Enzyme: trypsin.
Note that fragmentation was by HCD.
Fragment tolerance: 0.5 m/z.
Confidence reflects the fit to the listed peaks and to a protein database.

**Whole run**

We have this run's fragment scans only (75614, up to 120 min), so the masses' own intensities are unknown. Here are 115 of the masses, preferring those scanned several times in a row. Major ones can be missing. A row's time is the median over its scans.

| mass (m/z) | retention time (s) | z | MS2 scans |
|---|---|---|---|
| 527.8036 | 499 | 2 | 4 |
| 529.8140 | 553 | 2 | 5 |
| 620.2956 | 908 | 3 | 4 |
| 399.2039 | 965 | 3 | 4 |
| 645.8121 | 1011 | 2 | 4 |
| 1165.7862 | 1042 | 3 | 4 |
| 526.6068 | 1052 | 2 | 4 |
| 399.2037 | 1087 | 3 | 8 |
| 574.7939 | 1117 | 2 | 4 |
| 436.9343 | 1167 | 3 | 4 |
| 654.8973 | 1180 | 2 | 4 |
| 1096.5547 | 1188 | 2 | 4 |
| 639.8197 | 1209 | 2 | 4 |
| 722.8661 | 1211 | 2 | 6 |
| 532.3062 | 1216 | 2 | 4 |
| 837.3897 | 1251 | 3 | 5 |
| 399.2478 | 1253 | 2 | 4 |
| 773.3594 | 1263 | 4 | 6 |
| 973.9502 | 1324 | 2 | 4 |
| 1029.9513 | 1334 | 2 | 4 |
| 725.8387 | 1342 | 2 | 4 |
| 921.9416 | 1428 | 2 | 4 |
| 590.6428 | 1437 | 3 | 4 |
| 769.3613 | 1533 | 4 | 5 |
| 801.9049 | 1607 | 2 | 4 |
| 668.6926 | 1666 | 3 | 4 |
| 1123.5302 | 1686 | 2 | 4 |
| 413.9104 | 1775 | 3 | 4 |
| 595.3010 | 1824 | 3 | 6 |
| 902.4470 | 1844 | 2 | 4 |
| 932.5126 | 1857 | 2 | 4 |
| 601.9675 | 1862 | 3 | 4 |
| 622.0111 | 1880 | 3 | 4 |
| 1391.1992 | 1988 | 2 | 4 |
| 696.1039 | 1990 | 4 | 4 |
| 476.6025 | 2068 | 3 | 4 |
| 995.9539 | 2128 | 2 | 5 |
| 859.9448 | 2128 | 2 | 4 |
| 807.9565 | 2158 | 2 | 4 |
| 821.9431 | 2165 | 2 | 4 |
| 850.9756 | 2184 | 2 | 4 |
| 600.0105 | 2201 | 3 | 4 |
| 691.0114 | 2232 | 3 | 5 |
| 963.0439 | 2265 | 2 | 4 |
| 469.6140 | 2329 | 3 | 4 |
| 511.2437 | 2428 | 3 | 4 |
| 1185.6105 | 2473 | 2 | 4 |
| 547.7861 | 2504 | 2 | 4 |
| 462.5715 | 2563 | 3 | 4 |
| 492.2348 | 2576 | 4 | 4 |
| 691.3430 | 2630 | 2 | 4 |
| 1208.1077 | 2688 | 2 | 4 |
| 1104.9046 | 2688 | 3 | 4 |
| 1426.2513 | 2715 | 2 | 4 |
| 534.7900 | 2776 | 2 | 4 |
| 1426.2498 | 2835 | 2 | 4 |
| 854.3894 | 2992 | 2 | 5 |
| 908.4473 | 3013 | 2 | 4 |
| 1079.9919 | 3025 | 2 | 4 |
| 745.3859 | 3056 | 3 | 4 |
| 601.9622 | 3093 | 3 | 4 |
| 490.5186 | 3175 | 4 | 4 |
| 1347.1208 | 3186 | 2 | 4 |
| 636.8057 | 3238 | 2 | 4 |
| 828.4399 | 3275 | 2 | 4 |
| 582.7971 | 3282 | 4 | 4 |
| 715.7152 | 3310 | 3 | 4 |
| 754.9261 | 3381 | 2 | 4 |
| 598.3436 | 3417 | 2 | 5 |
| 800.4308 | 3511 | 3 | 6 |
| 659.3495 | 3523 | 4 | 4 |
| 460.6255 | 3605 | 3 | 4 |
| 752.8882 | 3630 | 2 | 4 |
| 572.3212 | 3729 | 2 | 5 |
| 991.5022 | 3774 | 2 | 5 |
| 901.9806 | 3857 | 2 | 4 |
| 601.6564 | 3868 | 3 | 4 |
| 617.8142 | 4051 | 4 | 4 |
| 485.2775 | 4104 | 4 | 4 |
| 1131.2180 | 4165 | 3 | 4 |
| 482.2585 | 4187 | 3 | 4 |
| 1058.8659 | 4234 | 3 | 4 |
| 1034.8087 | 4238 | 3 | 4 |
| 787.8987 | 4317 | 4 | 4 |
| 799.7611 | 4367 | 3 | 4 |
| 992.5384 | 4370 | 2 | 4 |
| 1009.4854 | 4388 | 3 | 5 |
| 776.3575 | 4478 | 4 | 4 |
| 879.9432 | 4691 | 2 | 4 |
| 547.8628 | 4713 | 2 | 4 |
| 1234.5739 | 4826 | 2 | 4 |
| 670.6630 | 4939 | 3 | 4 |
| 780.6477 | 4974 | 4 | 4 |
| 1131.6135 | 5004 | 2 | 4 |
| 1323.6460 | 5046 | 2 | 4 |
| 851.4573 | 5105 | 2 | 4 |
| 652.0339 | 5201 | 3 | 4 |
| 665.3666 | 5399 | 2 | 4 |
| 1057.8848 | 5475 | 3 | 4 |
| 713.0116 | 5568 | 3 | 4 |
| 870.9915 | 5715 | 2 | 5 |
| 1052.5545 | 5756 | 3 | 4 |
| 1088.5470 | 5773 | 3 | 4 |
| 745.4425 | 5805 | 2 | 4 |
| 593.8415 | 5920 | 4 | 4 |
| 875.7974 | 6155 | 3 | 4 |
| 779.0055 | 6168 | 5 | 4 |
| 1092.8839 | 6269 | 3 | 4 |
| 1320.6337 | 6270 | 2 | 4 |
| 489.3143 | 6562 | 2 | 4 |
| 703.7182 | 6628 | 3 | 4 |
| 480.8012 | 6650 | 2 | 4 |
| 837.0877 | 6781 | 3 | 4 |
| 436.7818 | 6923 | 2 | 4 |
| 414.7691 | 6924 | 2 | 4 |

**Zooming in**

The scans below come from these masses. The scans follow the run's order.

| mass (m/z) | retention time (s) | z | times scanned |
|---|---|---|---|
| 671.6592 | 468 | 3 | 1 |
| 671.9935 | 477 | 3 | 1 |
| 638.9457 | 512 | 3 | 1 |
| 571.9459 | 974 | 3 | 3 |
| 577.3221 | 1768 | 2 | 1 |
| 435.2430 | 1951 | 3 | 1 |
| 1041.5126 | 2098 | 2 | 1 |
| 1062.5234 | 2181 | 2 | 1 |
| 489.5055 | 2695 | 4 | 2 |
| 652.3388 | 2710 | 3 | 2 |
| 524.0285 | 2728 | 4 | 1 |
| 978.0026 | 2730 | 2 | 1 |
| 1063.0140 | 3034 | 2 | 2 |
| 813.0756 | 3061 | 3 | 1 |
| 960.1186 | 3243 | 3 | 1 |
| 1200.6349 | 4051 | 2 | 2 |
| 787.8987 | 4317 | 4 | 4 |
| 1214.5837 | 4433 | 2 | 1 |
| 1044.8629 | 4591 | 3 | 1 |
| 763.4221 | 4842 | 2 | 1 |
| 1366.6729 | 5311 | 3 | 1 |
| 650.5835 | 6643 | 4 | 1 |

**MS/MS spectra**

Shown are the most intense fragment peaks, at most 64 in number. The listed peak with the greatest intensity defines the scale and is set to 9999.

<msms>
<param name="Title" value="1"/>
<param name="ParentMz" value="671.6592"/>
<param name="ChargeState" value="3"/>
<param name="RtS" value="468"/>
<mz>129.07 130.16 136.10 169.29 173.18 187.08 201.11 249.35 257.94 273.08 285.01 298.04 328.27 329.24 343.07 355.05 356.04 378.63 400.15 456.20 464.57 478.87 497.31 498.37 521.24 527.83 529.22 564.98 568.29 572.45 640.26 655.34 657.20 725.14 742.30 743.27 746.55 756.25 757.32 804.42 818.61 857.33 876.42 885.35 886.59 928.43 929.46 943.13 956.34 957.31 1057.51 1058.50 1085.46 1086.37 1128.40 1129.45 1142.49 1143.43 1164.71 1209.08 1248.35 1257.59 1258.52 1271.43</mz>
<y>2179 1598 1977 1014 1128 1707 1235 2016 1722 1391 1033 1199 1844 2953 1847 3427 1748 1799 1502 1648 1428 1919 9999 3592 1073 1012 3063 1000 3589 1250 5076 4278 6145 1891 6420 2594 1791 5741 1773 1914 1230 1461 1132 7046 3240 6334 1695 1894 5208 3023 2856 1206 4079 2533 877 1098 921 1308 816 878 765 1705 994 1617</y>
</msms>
Ions assigned: 129.07: a1+ or y1-H2O+, 249.35: y4++, 328.27: y6++, 329.24: b5++, 378.63: b6++, 400.15: b3+ or y3+, 464.57: y9++, 478.87: b8++, 497.31: y4+, 498.37: y4+ M+1, 529.22: b4+ or y10++, 564.98: y11++, 568.29: y5+, 640.26: b5-NH3+, 655.34: y6+, 657.20: b5+, 742.30: y7+, 743.27: y7+ M+1, 756.25: b6+, 757.32: b6+ M+1, 857.33: a7+, 885.35: b7+, 928.43: y9+, 929.46: y9+ M+1, 956.34: b8+, 957.31: b8+ M+1, 1057.51: y10+, 1058.50: y10+ M+1, 1085.46: b9+, 1086.37: b9+ M+1, 1128.40: y11+, 1142.49: b10+, 1257.59: y12+, 1258.52: y12+ M+1, 1271.43: b11+
ID: RDQEQVEAEGESSAPPRK, 0.99

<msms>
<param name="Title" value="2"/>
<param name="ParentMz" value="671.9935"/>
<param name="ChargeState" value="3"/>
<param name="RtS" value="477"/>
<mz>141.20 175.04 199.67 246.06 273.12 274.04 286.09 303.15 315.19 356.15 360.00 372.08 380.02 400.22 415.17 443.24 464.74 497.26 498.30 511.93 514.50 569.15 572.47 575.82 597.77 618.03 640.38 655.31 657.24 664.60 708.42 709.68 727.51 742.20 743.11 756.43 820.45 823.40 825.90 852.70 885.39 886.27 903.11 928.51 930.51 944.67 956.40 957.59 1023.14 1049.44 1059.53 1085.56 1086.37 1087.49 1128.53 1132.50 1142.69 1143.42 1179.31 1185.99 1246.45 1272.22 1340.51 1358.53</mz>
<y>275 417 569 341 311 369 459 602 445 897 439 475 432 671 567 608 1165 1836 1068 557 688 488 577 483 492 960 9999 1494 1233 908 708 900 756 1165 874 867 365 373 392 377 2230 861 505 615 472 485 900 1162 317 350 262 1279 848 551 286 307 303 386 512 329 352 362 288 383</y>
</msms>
Ions assigned: 303.15: y2+, 443.24: b7++, 464.74: y9++, 497.26: y4+, 640.38: b5-NH3+, 655.31: y6+, 657.24: b5+, 756.43: b6+, 885.39: b7+, 886.27: b7+ M+1, 928.51: y9+, 956.40: b8+, 1085.56: b9+, 1086.37: b9+ M+1, 1128.53: y11+, 1340.51: b12-H2O+, 1358.53: b12+
ID: RDQEQVEAEGESSAPPRK via the M+1 peak, 0.99

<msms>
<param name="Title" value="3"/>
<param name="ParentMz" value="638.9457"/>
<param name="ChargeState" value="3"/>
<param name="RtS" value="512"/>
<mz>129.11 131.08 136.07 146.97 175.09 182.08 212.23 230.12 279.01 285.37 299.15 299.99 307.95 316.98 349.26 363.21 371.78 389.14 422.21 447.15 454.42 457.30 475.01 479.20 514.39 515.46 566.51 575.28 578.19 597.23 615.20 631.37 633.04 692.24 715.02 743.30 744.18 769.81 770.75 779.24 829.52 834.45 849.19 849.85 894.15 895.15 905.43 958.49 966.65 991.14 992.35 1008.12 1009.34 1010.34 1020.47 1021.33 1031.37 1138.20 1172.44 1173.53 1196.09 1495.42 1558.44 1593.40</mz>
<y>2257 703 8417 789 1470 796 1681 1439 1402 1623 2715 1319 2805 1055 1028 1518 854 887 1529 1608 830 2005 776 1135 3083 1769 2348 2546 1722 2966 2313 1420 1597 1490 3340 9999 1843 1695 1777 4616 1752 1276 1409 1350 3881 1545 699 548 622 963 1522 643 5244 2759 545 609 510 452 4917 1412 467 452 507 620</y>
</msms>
Ions assigned: 129.11: y1-H2O+, 136.07: imm(Y), 146.97: y1+, 230.12: a2+, 307.95: b7++, 447.15: y4+, 457.30: b5+, 514.39: b6+, 578.19: y5+, 597.23: b7-H2O+, 615.20: b7+, 633.04: parent-H2O+++, 692.24: y6+, 743.30: b8+, 744.18: b8+ M+1, 779.24: y7+, 829.52: y16++, 894.15: y8+, 895.15: y8+ M+1, 992.35: y9-NH3+, 1009.34: y9+, 1010.34: y9+ M+1, 1021.33: b10+, 1172.44: y10+, 1173.53: y10+ M+1
ID: TRGAAGTQYDDSNMGQN[Deamidated]K, 0.60; or TRGAAGTQYDDSNMGQ[Deamidated]NK, 0.30
Positional isomers that this scan does not fully resolve.

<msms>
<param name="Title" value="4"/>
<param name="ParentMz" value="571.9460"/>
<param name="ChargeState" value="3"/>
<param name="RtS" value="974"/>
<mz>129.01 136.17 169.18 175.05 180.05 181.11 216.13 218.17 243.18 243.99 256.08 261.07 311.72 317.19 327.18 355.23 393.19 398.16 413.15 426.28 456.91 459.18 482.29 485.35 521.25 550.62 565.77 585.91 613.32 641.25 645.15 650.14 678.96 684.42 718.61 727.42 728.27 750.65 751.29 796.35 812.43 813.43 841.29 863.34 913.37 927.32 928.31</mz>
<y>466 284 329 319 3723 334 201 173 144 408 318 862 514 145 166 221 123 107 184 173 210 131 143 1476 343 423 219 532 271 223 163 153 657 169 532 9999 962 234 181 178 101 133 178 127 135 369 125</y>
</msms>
Ions assigned: 175.05: y1+, 180.05: b3++, 261.07: b2+, 456.91: y8++, 485.35: y13+++, 521.25: y9++, 585.91: y10++, 613.32: y5+, 641.25: y11-H2O++, 678.96: y12++, 727.42: y13++
ID: LM[Oxidation]PGEEEVAENPRAR, 0.99

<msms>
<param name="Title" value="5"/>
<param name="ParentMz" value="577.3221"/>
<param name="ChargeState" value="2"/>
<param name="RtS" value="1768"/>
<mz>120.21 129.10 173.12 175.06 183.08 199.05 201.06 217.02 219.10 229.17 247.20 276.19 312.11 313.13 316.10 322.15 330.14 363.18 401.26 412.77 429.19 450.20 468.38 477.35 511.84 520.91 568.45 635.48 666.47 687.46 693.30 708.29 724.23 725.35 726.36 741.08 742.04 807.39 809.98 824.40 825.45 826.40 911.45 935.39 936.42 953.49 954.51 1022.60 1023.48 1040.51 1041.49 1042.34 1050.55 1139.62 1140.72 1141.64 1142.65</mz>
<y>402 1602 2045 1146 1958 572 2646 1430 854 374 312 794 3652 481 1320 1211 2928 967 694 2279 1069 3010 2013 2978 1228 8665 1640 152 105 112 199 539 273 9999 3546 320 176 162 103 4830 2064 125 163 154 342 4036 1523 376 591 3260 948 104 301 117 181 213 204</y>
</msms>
Ions assigned: 120.21: imm(F), 173.12: a2+, 175.06: y1+, 183.08: b2-H2O+, 201.06: b2+, 312.11: b3-H2O+, 322.15: y2+, 330.14: b3+, 363.18: y5++, 401.26: a4+, 412.77: y6++, 429.19: b4+, 450.20: y3+, 468.38: y7-H2O++, 477.35: y7++, 511.84: y8-H2O++, 520.91: y8++, 568.45: parent-H2O++, 708.29: y5-NH3+, 725.35: y5+, 726.36: y5+ M+1, 824.40: y6+, 825.45: y6+ M+1, 936.42: y7-NH3+, 953.49: y7+, 954.51: y7+ M+1, 1022.60: y8-H2O+, 1023.48: y8-NH3+, 1040.51: y8+, 1041.49: y8+ M+1
ID: LSEVFKQFR, 0.99

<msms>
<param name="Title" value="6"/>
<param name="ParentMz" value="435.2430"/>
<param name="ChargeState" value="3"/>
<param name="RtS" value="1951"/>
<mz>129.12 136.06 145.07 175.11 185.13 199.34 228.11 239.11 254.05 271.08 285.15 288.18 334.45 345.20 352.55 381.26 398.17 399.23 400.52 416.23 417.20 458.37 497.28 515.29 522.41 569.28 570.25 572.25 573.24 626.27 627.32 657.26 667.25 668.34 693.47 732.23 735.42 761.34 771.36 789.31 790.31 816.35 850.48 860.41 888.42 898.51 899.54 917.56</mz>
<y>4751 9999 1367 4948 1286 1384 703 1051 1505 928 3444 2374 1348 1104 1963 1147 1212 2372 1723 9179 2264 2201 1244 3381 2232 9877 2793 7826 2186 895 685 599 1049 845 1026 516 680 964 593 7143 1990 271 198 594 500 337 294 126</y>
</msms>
Ions assigned: 136.06: imm(Y), 175.11: y1+, 228.11: b4++, 254.05: b2+, 271.08: y2-NH3+, 285.15: b5++, 288.18: y2+, 398.17: y3-H2O+, 399.23: y3-NH3+, 416.23: y3+, 417.20: y3+ M+1, 497.28: y4-H2O+, 515.29: y4+, 569.28: b5+, 570.25: b5+ M+1, 572.25: y5+, 573.24: y5+ M+1, 732.23: b6+, 735.42: y6+, 771.36: b7-H2O+, 789.31: b7+, 790.31: b7+ M+1, 850.48: y7+, 860.41: a8+, 888.42: b8+
ID: PRLSDYGVQLR, 0.99

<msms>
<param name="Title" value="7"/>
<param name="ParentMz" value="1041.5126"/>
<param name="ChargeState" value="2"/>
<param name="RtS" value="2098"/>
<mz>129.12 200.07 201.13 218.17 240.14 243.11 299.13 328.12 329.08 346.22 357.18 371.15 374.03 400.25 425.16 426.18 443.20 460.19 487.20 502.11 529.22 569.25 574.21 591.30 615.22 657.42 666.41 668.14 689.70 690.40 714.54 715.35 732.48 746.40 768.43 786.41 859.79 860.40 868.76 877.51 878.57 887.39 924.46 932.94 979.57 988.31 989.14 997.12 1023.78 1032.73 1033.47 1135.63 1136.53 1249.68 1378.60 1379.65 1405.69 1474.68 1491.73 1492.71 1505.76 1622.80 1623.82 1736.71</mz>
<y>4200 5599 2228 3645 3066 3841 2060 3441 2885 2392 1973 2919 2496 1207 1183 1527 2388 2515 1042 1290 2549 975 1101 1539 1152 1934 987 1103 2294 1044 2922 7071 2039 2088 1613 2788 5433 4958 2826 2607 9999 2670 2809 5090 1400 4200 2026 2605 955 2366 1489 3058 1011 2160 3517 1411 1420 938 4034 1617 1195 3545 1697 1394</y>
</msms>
Ions assigned: 200.07: b2+, 218.17: y2+, 299.13: b3+, 328.12: y3-H2O+, 346.22: y3+, 400.25: b4+, 443.20: y4-NH3+, 460.19: y4+, 529.22: b5+, 574.21: y5-NH3+, 591.30: y5+, 657.42: b6+, 746.40: b13++, 768.43: b7-H2O+, 786.41: b7+, 887.39: b8+, 932.94: b16++ or y16-H2O++, 988.31: b9+, 989.14: b9+ M+1, 997.12: b17++ or y17-H2O++, 1032.73: parent-H2O++, 1135.63: b10+, 1136.53: b10+ M+1, 1249.68: b11+, 1378.60: b12+, 1379.65: b12+ M+1, 1474.68: b13-NH3+, 1491.73: b13+, 1492.71: b13+ M+1, 1622.80: b14+, 1623.82: b14+ M+1, 1736.71: b15+
ID: AKVTEKETTFNELMNQQA, 0.99

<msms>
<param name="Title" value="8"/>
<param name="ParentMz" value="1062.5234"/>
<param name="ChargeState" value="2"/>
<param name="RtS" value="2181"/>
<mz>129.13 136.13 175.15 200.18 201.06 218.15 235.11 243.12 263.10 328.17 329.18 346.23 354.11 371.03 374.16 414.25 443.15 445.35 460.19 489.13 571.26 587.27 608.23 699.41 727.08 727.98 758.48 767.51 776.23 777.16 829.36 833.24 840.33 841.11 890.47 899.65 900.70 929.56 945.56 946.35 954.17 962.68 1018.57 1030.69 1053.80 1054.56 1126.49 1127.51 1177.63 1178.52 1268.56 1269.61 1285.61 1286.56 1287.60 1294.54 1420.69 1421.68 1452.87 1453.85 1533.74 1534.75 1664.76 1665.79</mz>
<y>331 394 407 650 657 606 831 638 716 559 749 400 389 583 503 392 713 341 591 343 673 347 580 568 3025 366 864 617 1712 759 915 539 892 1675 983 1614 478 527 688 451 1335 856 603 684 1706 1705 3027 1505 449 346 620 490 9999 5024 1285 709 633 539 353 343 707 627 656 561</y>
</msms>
Ions assigned: no assignments
ID: none found

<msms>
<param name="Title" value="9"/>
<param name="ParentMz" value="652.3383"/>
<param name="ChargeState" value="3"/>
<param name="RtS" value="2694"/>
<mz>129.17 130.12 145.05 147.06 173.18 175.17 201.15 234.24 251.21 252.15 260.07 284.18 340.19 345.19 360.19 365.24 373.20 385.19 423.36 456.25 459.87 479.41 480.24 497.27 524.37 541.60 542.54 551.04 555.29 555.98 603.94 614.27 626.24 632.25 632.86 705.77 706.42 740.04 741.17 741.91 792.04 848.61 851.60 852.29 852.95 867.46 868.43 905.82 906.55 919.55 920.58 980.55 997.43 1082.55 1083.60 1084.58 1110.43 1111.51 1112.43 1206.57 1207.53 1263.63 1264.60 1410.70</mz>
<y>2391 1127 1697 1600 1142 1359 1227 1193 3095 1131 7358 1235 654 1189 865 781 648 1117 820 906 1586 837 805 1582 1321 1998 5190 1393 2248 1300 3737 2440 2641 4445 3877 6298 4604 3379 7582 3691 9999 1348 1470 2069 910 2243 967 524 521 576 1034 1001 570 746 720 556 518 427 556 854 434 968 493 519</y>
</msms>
Ions assigned: 145.05: b2+, 175.17: y1+, 260.07: b3+, 345.19: a4+, 360.19: y3+, 373.20: b4+, 456.25: b5-H2O+, 479.41: b10-H2O++, 497.27: y4+, 555.29: y9++, 603.94: y10++, 626.24: y5+, 632.25: y11++, 705.77: y12++, 741.17: y13++, 792.04: y14++, 848.61: y15++, 867.46: y7+, 868.43: y7+ M+1, 905.82: y16++, 980.55: y8+, 1206.57: y10+, 1207.53: y10+ M+1, 1263.63: y11+, 1264.60: y11+ M+1, 1410.70: y12+
ID: SGDLTAFGPELLKEHNAR, 0.99

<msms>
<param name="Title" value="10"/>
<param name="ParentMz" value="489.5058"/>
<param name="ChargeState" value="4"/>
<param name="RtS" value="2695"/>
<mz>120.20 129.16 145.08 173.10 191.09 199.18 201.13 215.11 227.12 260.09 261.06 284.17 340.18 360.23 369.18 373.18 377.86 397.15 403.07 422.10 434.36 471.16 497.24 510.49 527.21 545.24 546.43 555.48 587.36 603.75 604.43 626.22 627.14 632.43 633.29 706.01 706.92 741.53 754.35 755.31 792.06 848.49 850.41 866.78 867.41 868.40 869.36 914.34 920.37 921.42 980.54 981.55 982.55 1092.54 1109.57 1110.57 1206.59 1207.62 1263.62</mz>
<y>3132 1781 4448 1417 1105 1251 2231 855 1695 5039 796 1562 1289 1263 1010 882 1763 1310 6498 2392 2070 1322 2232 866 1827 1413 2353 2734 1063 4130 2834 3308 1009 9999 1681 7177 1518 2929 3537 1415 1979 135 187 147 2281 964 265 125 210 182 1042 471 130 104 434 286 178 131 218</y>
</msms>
Same neutral mass as scan 9, in a different charge state and at about the same time. The peaks in common include scan 9's y9++, y10+, y10++, y11+, y11++, y12++, y13++ and y14++.
Ions assigned: 120.20: imm(F), 145.08: b2+, 260.09: b3+, 360.23: y3+, 373.18: b4+, 377.86: y6++, 403.07: y10+++, 422.10: y11+++, 434.36: y7++, 471.16: y12+++, 497.24: y4+, 527.21: b6-H2O+, 545.24: b6+, 546.43: y9-H2O++, 555.48: y9++, 603.75: y10++, 626.22: y5+, 627.14: y5+ M+1, 632.43: y11++, 706.01: y12++, 741.53: y13++, 754.35: y6+, 755.31: y6+ M+1, 792.06: y14++, 867.41: y7+, 868.40: y7+ M+1, 980.54: y8+, 981.55: y8+ M+1, 1109.57: y9+, 1110.57: y9+ M+1, 1206.59: y10+, 1207.62: y10+ M+1, 1263.62: y11+
ID: SGDLTAFGPELLKEHNAR, 0.99

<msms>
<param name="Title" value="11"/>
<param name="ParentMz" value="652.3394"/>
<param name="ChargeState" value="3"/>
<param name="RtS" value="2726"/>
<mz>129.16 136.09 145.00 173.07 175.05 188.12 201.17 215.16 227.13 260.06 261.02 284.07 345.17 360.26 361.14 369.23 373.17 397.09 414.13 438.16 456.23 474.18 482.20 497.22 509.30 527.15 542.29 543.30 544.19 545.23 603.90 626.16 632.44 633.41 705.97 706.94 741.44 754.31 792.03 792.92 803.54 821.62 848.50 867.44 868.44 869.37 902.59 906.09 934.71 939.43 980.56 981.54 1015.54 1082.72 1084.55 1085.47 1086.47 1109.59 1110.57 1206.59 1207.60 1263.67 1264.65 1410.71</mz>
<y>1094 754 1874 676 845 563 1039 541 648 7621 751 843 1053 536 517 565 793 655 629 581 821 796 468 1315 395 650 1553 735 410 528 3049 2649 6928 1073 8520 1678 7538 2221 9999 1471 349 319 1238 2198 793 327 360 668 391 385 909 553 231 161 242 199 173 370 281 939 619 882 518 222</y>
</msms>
Same neutral mass as scan 10, at another charge. The peaks in common include that scan's y9+, y10+, y10++, y11+, y11++, y12++, y13++ and y14++.
Ions assigned: 145.00: b2+, 175.05: y1+, 260.06: b3+, 345.17: a4+, 360.26: y3+, 373.17: b4+, 456.23: b5-H2O+, 474.18: b5+, 497.22: y4+, 545.23: b6+, 603.90: y10++, 626.16: y5+, 632.44: y11++, 705.97: y12++, 741.44: y13++, 754.31: y6+, 792.03: y14++, 848.50: y15++, 867.44: y7+, 868.44: y7+ M+1, 906.09: y16++, 934.71: y17++, 980.56: y8+, 981.54: y8+ M+1, 1109.59: y9+, 1110.57: y9+ M+1, 1206.59: y10+, 1207.60: y10+ M+1, 1263.67: y11+, 1264.65: y11+ M+1, 1410.71: y12+
ID: SGDLTAFGPELLKEHNAR, 0.99

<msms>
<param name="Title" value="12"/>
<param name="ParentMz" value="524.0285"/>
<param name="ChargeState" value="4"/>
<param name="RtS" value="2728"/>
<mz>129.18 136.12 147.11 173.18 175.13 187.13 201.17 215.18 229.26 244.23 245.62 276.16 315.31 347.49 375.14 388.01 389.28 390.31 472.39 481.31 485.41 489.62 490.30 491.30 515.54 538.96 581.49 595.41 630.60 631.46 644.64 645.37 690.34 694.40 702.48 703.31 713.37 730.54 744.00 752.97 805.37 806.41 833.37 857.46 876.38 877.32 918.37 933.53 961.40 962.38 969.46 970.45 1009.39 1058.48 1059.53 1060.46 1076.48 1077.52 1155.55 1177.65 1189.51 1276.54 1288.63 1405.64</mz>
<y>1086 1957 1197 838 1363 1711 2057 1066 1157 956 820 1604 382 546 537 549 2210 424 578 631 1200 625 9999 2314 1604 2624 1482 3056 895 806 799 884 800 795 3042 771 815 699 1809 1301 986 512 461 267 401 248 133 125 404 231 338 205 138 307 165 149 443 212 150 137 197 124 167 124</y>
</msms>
Ions assigned: 175.13: y1+, 201.17: a2+, 229.26: b2+, 245.62: y4++, 276.16: y2+, 389.28: y3+, 390.31: y3+ M+1, 481.31: b8++, 490.30: y4+, 491.30: y4+ M+1, 538.96: b9++, 595.41: b10++, 690.34: y6+, 702.48: b12++, 744.00: b13-H2O++, 752.97: b13++, 805.37: y7+, 806.41: y7+ M+1, 961.40: b8+, 962.38: b8+ M+1, 1058.48: b9-H2O+, 1076.48: b9+, 1077.52: b9+ M+1, 1189.51: b10+, 1288.63: b11+
ID: VEERFKGDDIVDTVTLTR, 0.99

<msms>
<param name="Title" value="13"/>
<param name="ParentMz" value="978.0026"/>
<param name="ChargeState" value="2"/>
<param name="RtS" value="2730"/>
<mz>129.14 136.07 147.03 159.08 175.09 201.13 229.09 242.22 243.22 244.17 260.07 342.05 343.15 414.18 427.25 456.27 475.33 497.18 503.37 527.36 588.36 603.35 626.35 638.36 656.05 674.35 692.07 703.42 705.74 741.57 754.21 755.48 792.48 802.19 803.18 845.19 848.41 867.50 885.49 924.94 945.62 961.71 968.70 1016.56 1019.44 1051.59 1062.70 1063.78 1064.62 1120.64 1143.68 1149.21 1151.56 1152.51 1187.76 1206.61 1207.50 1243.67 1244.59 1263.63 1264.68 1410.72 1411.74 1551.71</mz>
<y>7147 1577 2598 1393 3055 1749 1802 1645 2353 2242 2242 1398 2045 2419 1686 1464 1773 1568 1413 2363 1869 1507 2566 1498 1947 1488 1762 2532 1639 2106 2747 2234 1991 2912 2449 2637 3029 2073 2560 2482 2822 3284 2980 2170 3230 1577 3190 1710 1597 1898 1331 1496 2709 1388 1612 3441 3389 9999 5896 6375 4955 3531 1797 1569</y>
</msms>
The same neutral mass as scan 9, in a different charge state. Recurring here: that scan's y4+, y5+, y7+, y10+, y11+, y12+, y13++ and y15++.
Ions assigned: 175.09: y1+, 229.09: y2-NH3+, 260.07: b3+, 343.15: y3-NH3+, 456.27: b5-H2O+, 497.18: y4+, 527.36: b6-H2O+, 626.35: y5+, 674.35: b7-H2O+, 741.57: y13++, 848.41: y15++, 867.50: y7+, 1206.61: y10+, 1263.63: y11+, 1264.68: y11+ M+1, 1410.72: y12+, 1411.74: y12+ M+1
ID: SGDLTAFGPELLKEHNAR, 0.99

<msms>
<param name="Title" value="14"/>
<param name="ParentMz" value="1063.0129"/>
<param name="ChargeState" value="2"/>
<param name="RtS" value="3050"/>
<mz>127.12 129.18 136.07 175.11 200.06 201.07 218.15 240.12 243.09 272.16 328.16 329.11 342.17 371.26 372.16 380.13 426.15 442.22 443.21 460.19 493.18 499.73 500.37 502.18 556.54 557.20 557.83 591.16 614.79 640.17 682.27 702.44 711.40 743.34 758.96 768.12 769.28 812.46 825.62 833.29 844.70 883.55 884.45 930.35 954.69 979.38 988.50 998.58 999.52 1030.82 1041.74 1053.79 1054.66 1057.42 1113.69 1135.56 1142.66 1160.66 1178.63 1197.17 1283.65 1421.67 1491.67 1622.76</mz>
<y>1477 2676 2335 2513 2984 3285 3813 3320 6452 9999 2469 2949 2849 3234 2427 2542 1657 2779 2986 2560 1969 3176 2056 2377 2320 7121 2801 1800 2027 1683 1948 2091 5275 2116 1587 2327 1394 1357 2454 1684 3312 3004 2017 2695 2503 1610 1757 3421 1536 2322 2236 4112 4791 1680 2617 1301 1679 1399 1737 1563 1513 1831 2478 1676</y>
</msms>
Against scan 7, the neutral mass is about 43.00 Da heavier. Shared peaks include scan 7's y2+, y4+ and y5+. Shifted by that mass: scan 7's b2+ to 243.09, b3+ to 342.17, b4+ to 443.21, b10+ to 1178.63, b12+ to 1421.67.
Ions assigned: 200.06: y2-H2O+, 201.07: y2-NH3+, 218.15: y2+, 243.09: b2+, 328.16: y3-H2O+, 329.11: y3-NH3+, 342.17: b3+, 426.15: b4-NH3+, 442.22: y4-H2O+, 443.21: b4+, 460.19: y4+, 591.16: y5+, 682.27: b6-H2O+, 711.40: b12++, 812.46: b7-NH3+, 833.29: y7+, 883.55: y15-H2O++, 930.35: b8+ or y8-NH3+, 1053.79: parent-H2O++, 1178.63: b10+, 1421.67: b12+
ID: AK[Carbamyl]VTEKETTFNELMNQQA, 0.85

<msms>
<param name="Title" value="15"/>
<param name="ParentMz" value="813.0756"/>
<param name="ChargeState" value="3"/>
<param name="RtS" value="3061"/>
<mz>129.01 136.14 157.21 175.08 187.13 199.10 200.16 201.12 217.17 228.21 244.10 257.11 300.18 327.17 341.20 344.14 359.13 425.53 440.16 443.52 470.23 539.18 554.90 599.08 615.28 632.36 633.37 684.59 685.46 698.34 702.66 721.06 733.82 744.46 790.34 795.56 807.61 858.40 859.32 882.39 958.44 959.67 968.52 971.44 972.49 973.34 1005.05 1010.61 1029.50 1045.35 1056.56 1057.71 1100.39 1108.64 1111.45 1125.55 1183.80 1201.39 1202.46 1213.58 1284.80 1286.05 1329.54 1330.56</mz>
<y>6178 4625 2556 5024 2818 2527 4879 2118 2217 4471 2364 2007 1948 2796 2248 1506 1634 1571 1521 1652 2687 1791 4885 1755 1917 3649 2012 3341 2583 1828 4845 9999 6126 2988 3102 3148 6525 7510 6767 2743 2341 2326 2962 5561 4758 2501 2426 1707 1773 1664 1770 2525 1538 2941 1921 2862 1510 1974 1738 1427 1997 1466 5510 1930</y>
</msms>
Ions assigned: 136.14: imm(Y), 175.08: y1+, 199.10: b2-H2O+, 217.17: b2+, 554.90: y9++, 615.28: y5+, 702.66: y17+++, 733.82: b12++ or y12++, 744.46: y6+, 790.34: b13++, 858.40: y7+, 968.52: b16++, 971.44: y8+, 1108.64: y9+, 1111.45: y18++, 1201.39: b10+, 1202.46: b10+ M+1, 1329.54: b11+, 1330.56: b11+ M+1
ID: SEN[Deamidated]GYRTYTQQHLNELTLLR, 0.95

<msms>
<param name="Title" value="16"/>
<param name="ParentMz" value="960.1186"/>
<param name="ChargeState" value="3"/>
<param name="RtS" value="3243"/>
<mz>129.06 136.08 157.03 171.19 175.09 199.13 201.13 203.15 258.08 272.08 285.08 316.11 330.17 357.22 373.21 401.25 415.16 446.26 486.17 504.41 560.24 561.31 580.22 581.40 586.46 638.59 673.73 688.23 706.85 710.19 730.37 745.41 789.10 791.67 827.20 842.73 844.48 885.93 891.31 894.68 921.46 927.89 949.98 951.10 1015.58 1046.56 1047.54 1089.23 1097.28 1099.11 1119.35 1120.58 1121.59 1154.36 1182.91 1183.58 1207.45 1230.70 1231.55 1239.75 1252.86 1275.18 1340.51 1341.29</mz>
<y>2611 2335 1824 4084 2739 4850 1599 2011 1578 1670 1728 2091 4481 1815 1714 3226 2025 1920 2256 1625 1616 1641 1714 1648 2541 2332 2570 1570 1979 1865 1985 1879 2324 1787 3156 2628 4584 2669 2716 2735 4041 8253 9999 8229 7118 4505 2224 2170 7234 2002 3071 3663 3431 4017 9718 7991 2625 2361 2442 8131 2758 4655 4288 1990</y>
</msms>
Ions assigned: no assignments
ID: no reliable match

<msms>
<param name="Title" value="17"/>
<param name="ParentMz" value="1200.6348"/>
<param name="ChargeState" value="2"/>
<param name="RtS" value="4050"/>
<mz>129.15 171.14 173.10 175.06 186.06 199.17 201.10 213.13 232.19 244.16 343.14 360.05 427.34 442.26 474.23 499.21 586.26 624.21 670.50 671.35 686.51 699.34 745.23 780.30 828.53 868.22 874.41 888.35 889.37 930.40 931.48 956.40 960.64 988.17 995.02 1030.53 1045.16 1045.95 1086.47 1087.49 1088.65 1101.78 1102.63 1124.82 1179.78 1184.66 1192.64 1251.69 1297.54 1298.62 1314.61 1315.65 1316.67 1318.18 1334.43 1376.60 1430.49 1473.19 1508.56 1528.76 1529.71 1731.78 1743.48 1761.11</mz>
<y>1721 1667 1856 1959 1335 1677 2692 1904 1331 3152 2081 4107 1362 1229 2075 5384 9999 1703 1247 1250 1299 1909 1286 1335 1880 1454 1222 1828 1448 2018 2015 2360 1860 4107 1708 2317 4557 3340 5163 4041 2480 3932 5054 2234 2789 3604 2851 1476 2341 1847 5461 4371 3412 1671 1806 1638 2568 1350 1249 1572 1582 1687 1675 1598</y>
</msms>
Ions assigned: 171.14: a2+, 175.06: y1+, 199.17: b2+, 232.19: y2+, 343.14: y3-H2O+, 474.23: y4+, 745.23: y7+, 828.53: b16++, 874.41: y8+, 988.17: y19++, 1030.53: y10+, 1045.16: y20++, 1087.49: y11+, 1088.65: y11+ M+1, 1101.78: y21++, 1297.54: y13-H2O+, 1298.62: y13-H2O+ M+1, 1315.65: y13+, 1316.67: y13+ M+1, 1731.78: y17+
ID: VVINKDTTTIIDGVGEEAAIQ[Deamidated]GR, 0.75; or VVIN[Deamidated]KDTTTIIDGVGEEAAIQGR, 0.05
Positional isomers that this scan does not fully resolve.

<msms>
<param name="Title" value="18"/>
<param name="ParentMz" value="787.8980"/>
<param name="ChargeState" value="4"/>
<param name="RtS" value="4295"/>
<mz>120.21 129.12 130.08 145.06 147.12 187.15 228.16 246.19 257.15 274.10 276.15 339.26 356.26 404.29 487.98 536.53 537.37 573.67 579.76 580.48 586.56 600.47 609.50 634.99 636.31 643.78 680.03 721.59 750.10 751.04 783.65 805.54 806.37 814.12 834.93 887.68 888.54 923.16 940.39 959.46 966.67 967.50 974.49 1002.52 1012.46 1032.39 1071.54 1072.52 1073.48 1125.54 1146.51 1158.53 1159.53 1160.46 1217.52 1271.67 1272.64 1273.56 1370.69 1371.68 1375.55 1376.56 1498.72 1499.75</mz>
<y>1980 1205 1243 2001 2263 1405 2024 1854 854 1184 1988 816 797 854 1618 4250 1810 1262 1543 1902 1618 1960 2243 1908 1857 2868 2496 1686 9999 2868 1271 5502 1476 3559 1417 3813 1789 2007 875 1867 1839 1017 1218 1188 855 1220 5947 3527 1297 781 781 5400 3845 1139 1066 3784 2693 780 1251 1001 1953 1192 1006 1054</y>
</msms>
Ions assigned: 129.12: y1-H2O+, 130.08: y1-NH3+, 145.06: b2+, 147.12: y1+, 228.16: y2-H2O+, 246.19: y2+, 274.10: b3+, 487.98: y8++, 536.53: y9++, 573.67: b11++, 579.76: y10++, 609.50: b12++, 636.31: y11++, 721.59: y13++, 750.10: y14++, 783.65: parent-H2O++++, 814.12: y15++, 887.68: y16++, 923.16: y17++, 940.39: y26+++, 959.46: y27+++, 966.67: y18++, 974.49: y8+, 1002.52: y19++ or y28+++, 1032.39: b10+, 1071.54: y9+, 1072.52: y9+ M+1, 1146.51: b11+, 1158.53: y10+, 1159.53: y10+ M+1, 1217.52: b12+, 1271.67: y11+, 1272.64: y11+ M+1, 1370.69: y12+, 1371.68: y12+ M+1, 1375.55: b14+, 1376.56: b14+ M+1, 1498.72: y14+, 1499.75: y14+ M+1
ID: SGEGM[Oxidation]GIRLDNASAFQGAVISPHYDSLLVK, 0.99

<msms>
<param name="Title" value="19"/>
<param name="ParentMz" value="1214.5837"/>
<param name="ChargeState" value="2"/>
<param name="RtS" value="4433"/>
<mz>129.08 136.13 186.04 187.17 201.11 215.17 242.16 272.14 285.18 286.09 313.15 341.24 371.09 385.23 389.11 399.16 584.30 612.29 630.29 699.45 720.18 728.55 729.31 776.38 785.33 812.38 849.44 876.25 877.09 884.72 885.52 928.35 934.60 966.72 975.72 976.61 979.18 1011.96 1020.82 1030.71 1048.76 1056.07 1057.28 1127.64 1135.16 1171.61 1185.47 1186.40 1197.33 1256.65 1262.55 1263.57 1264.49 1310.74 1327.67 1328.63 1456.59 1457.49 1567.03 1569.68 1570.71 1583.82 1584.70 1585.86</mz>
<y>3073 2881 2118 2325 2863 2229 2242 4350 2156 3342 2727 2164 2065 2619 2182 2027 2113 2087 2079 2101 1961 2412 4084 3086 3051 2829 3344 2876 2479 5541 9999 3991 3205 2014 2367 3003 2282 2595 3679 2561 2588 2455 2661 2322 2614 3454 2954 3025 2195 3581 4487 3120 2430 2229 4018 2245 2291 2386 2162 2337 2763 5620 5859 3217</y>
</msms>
Ions assigned: 286.09: b2+, 371.09: y4-H2O+, 389.11: y4+, 785.33: b13++, 849.44: b14++, 928.35: b7+, 934.60: b16++, 1185.47: b9+, 1256.65: b10+, 1327.67: b11+, 1328.63: b11+ M+1, 1456.59: b12+, 1457.49: b12+ M+1, 1569.68: b13+, 1570.71: b13+ M+1
ID: ERQEQQEQEAAELQAVTAIAEG, 0.99

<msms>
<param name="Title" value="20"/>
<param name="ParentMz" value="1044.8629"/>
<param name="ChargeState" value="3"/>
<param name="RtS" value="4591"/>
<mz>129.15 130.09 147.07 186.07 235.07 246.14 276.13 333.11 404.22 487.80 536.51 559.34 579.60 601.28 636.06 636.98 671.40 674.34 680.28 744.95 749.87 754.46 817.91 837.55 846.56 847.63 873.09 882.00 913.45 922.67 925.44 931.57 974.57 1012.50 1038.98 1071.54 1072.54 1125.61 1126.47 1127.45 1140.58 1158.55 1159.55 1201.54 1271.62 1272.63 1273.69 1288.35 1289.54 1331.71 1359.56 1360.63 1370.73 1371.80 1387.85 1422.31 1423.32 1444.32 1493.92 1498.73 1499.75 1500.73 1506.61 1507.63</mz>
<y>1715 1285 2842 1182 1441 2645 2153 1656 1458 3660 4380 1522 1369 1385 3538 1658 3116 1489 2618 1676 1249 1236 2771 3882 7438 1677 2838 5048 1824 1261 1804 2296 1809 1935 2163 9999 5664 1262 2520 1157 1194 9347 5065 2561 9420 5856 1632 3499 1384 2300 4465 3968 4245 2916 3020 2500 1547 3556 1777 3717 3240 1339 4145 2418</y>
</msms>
Against scan 18, the neutral mass is about 16.00 Da lighter. The peaks in common include that scan's y8++, y9+, y9++, y10+, y11+, y12+, y14+ and y14++. Shifted by that mass, divided by the ion's charge: that scan's b12+ to 1201.54, b12++ to 601.28, b14+ to 1359.56.
Ions assigned: 147.07: y1+, 246.14: y2+, 487.80: y8++, 536.51: y9++, 559.34: y5+, 601.28: b12++, 674.34: y6+, 680.28: b14++, 744.95: b15-H2O++ or y21+++, 749.87: y14++, 817.91: b16++, 837.55: y7+, 846.56: b17++, 873.09: b18-H2O++, 882.00: b18++, 925.44: b27+++, 931.57: b19++, 974.57: y8+, 1038.98: parent-H2O+++, 1071.54: y9+, 1072.54: y9+ M+1, 1140.58: y10-H2O+, 1158.55: y10+, 1159.55: y10+ M+1, 1201.54: b12+, 1271.62: y11+, 1272.63: y11+ M+1, 1359.56: b14+, 1360.63: b14+ M+1, 1370.73: y12+, 1371.80: y12+ M+1, 1387.85: b27++, 1444.32: b28++, 1493.92: b29++, 1498.73: y14+, 1499.75: y14+ M+1, 1506.61: b15+, 1507.63: b15+ M+1
ID: SGEGMGIRLDNASAFQGAVISPHYDSLLVK, 0.99

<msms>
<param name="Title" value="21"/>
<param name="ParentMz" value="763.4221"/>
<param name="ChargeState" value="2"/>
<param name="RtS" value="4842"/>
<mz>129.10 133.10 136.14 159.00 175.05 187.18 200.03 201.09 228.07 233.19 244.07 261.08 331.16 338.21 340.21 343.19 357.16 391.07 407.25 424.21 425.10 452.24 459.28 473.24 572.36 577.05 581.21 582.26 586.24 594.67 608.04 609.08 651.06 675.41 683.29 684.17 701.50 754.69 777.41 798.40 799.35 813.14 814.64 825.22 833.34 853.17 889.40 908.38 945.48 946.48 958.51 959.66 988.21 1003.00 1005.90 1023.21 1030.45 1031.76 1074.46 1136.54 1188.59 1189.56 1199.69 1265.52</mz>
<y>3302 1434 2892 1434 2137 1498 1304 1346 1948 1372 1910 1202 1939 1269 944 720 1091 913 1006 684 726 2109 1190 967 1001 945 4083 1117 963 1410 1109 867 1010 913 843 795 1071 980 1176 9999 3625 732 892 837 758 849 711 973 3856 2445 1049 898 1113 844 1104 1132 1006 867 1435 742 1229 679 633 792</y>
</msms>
Ions assigned: 175.05: y1+, 331.16: y3+, 338.21: b3+, 424.21: a4+, 452.24: b4+, 459.28: y4+, 473.24: y8++, 572.36: y5+, 581.21: b5+, 582.26: b5+ M+1, 594.67: y10++, 701.50: y6+, 798.40: y7+, 799.35: y7+ M+1, 825.22: b7+, 945.48: y8+, 946.48: y8+ M+1, 1074.46: y9+, 1188.59: y10+, 1189.56: y10+ M+1
ID: [Gln->pyro-Glu]-QLLNEFPELKGVR, 0.99

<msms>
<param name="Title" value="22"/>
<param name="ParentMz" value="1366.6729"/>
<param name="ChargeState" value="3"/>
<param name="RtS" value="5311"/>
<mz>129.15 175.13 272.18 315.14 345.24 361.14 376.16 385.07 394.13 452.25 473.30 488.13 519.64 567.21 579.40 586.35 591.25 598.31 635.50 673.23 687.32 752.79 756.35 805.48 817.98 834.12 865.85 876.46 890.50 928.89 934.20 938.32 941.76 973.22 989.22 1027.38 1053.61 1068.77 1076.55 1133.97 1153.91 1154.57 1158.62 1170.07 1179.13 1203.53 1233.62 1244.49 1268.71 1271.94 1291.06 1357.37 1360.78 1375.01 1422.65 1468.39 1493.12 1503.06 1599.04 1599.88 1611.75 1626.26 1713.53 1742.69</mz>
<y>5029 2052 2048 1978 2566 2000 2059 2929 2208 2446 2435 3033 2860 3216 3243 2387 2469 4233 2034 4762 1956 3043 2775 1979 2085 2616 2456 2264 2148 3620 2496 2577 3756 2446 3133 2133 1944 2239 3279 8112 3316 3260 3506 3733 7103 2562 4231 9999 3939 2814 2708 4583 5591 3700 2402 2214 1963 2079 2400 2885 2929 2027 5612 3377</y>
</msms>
Ions assigned: 129.15: y1-H2O+, 361.14: y3+, 473.30: y4-NH3+, 488.13: b5+, 579.40: b13++, 591.25: y5+, 673.23: b7+, 687.32: y6-NH3+, 756.35: b16++, 805.48: y7+, 876.46: y8+, 1170.07: b34+++ or y21-H2O++, 1179.13: y21++, 1203.53: b35+++, 1244.49: y22++, 1360.78: parent-H2O+++, 1611.75: b31++, 1713.53: y32++
ID: TGDVDGKPAAGGMLLQVMPAQN[Deamidated]AQQDDFDHLATLTETIK, 0.30; or TGDVDGKPAAGGMLLQVMPAQNAQQDDFDHLATLTETIK via the M+1 peak, 0.20; or TGDVDGKPAAGGMLLQVMPAQNAQQ[Deamidated]DDFDHLATLTETIK, 0.15; or TGDVDGKPAAGGMLLQVMPAQNAQ[Deamidated]QDDFDHLATLTETIK, 0.15
The extra dalton could be deamidation or an isotope peak.

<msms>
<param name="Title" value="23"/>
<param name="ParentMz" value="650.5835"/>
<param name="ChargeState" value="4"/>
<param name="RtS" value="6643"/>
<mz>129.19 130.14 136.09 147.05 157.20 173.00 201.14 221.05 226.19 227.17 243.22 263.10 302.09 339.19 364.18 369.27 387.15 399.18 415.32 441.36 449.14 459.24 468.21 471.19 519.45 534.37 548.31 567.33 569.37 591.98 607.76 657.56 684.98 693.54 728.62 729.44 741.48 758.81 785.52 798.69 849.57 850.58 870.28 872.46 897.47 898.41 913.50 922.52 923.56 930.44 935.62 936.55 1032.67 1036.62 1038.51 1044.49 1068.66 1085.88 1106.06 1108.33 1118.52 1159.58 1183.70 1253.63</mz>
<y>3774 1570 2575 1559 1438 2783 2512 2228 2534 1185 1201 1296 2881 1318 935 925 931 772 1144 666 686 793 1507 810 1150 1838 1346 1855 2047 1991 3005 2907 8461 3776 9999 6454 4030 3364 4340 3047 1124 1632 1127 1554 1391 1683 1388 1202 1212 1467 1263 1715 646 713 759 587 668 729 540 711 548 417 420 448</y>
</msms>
Ions assigned: 129.19: y1-H2O+, 147.05: y1+, 449.14: y8++, 534.37: y10++, 548.31: y5+, 591.98: y11++, 684.98: y13++, 741.48: y14++, 798.69: y15++ or y22-H2O+++, 872.46: y16++, 897.47: y8+, 1118.52: b10+, 1253.63: y12+
ID: GMPQIEVTFDIDADGILHVSAKDK, 0.99

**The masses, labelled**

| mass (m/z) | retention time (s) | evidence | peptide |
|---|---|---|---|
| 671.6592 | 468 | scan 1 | RDQEQVEAEGESSAPPRK |
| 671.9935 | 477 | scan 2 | RDQEQVEAEGESSAPPRK via the M+1 peak |
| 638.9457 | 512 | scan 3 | TRGAAGTQYDDSNMGQN[Deamidated]K (site uncertain) |
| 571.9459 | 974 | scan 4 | LM[Oxidation]PGEEEVAENPRAR |
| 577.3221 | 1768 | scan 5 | LSEVFKQFR |
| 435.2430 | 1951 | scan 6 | PRLSDYGVQLR |
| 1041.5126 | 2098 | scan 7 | AKVTEKETTFNELMNQQA |
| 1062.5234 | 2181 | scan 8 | unknown |
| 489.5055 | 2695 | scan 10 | SGDLTAFGPELLKEHNAR |
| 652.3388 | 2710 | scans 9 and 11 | SGDLTAFGPELLKEHNAR |
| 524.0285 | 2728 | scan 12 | VEERFKGDDIVDTVTLTR |
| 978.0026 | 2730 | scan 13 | SGDLTAFGPELLKEHNAR |
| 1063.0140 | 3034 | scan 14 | AK[Carbamyl]VTEKETTFNELMNQQA |
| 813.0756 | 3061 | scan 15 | SEN[Deamidated]GYRTYTQQHLNELTLLR |
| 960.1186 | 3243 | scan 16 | unknown |
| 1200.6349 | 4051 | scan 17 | VVINKDTTTIIDGVGEEAAIQ[Deamidated]GR (site uncertain) |
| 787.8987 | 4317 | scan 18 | SGEGM[Oxidation]GIRLDNASAFQGAVISPHYDSLLVK |
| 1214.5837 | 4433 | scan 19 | ERQEQQEQEAAELQAVTAIAEG |
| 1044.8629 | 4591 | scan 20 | SGEGMGIRLDNASAFQGAVISPHYDSLLVK |
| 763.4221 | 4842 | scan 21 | [Gln->pyro-Glu]-QLLNEFPELKGVR |
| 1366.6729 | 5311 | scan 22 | TGDVDGKPAAGGMLLQVMPAQN[Deamidated]AQQDDFDHLATLTETIK (uncertain) |
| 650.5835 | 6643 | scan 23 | GMPQIEVTFDIDADGILHVSAKDK |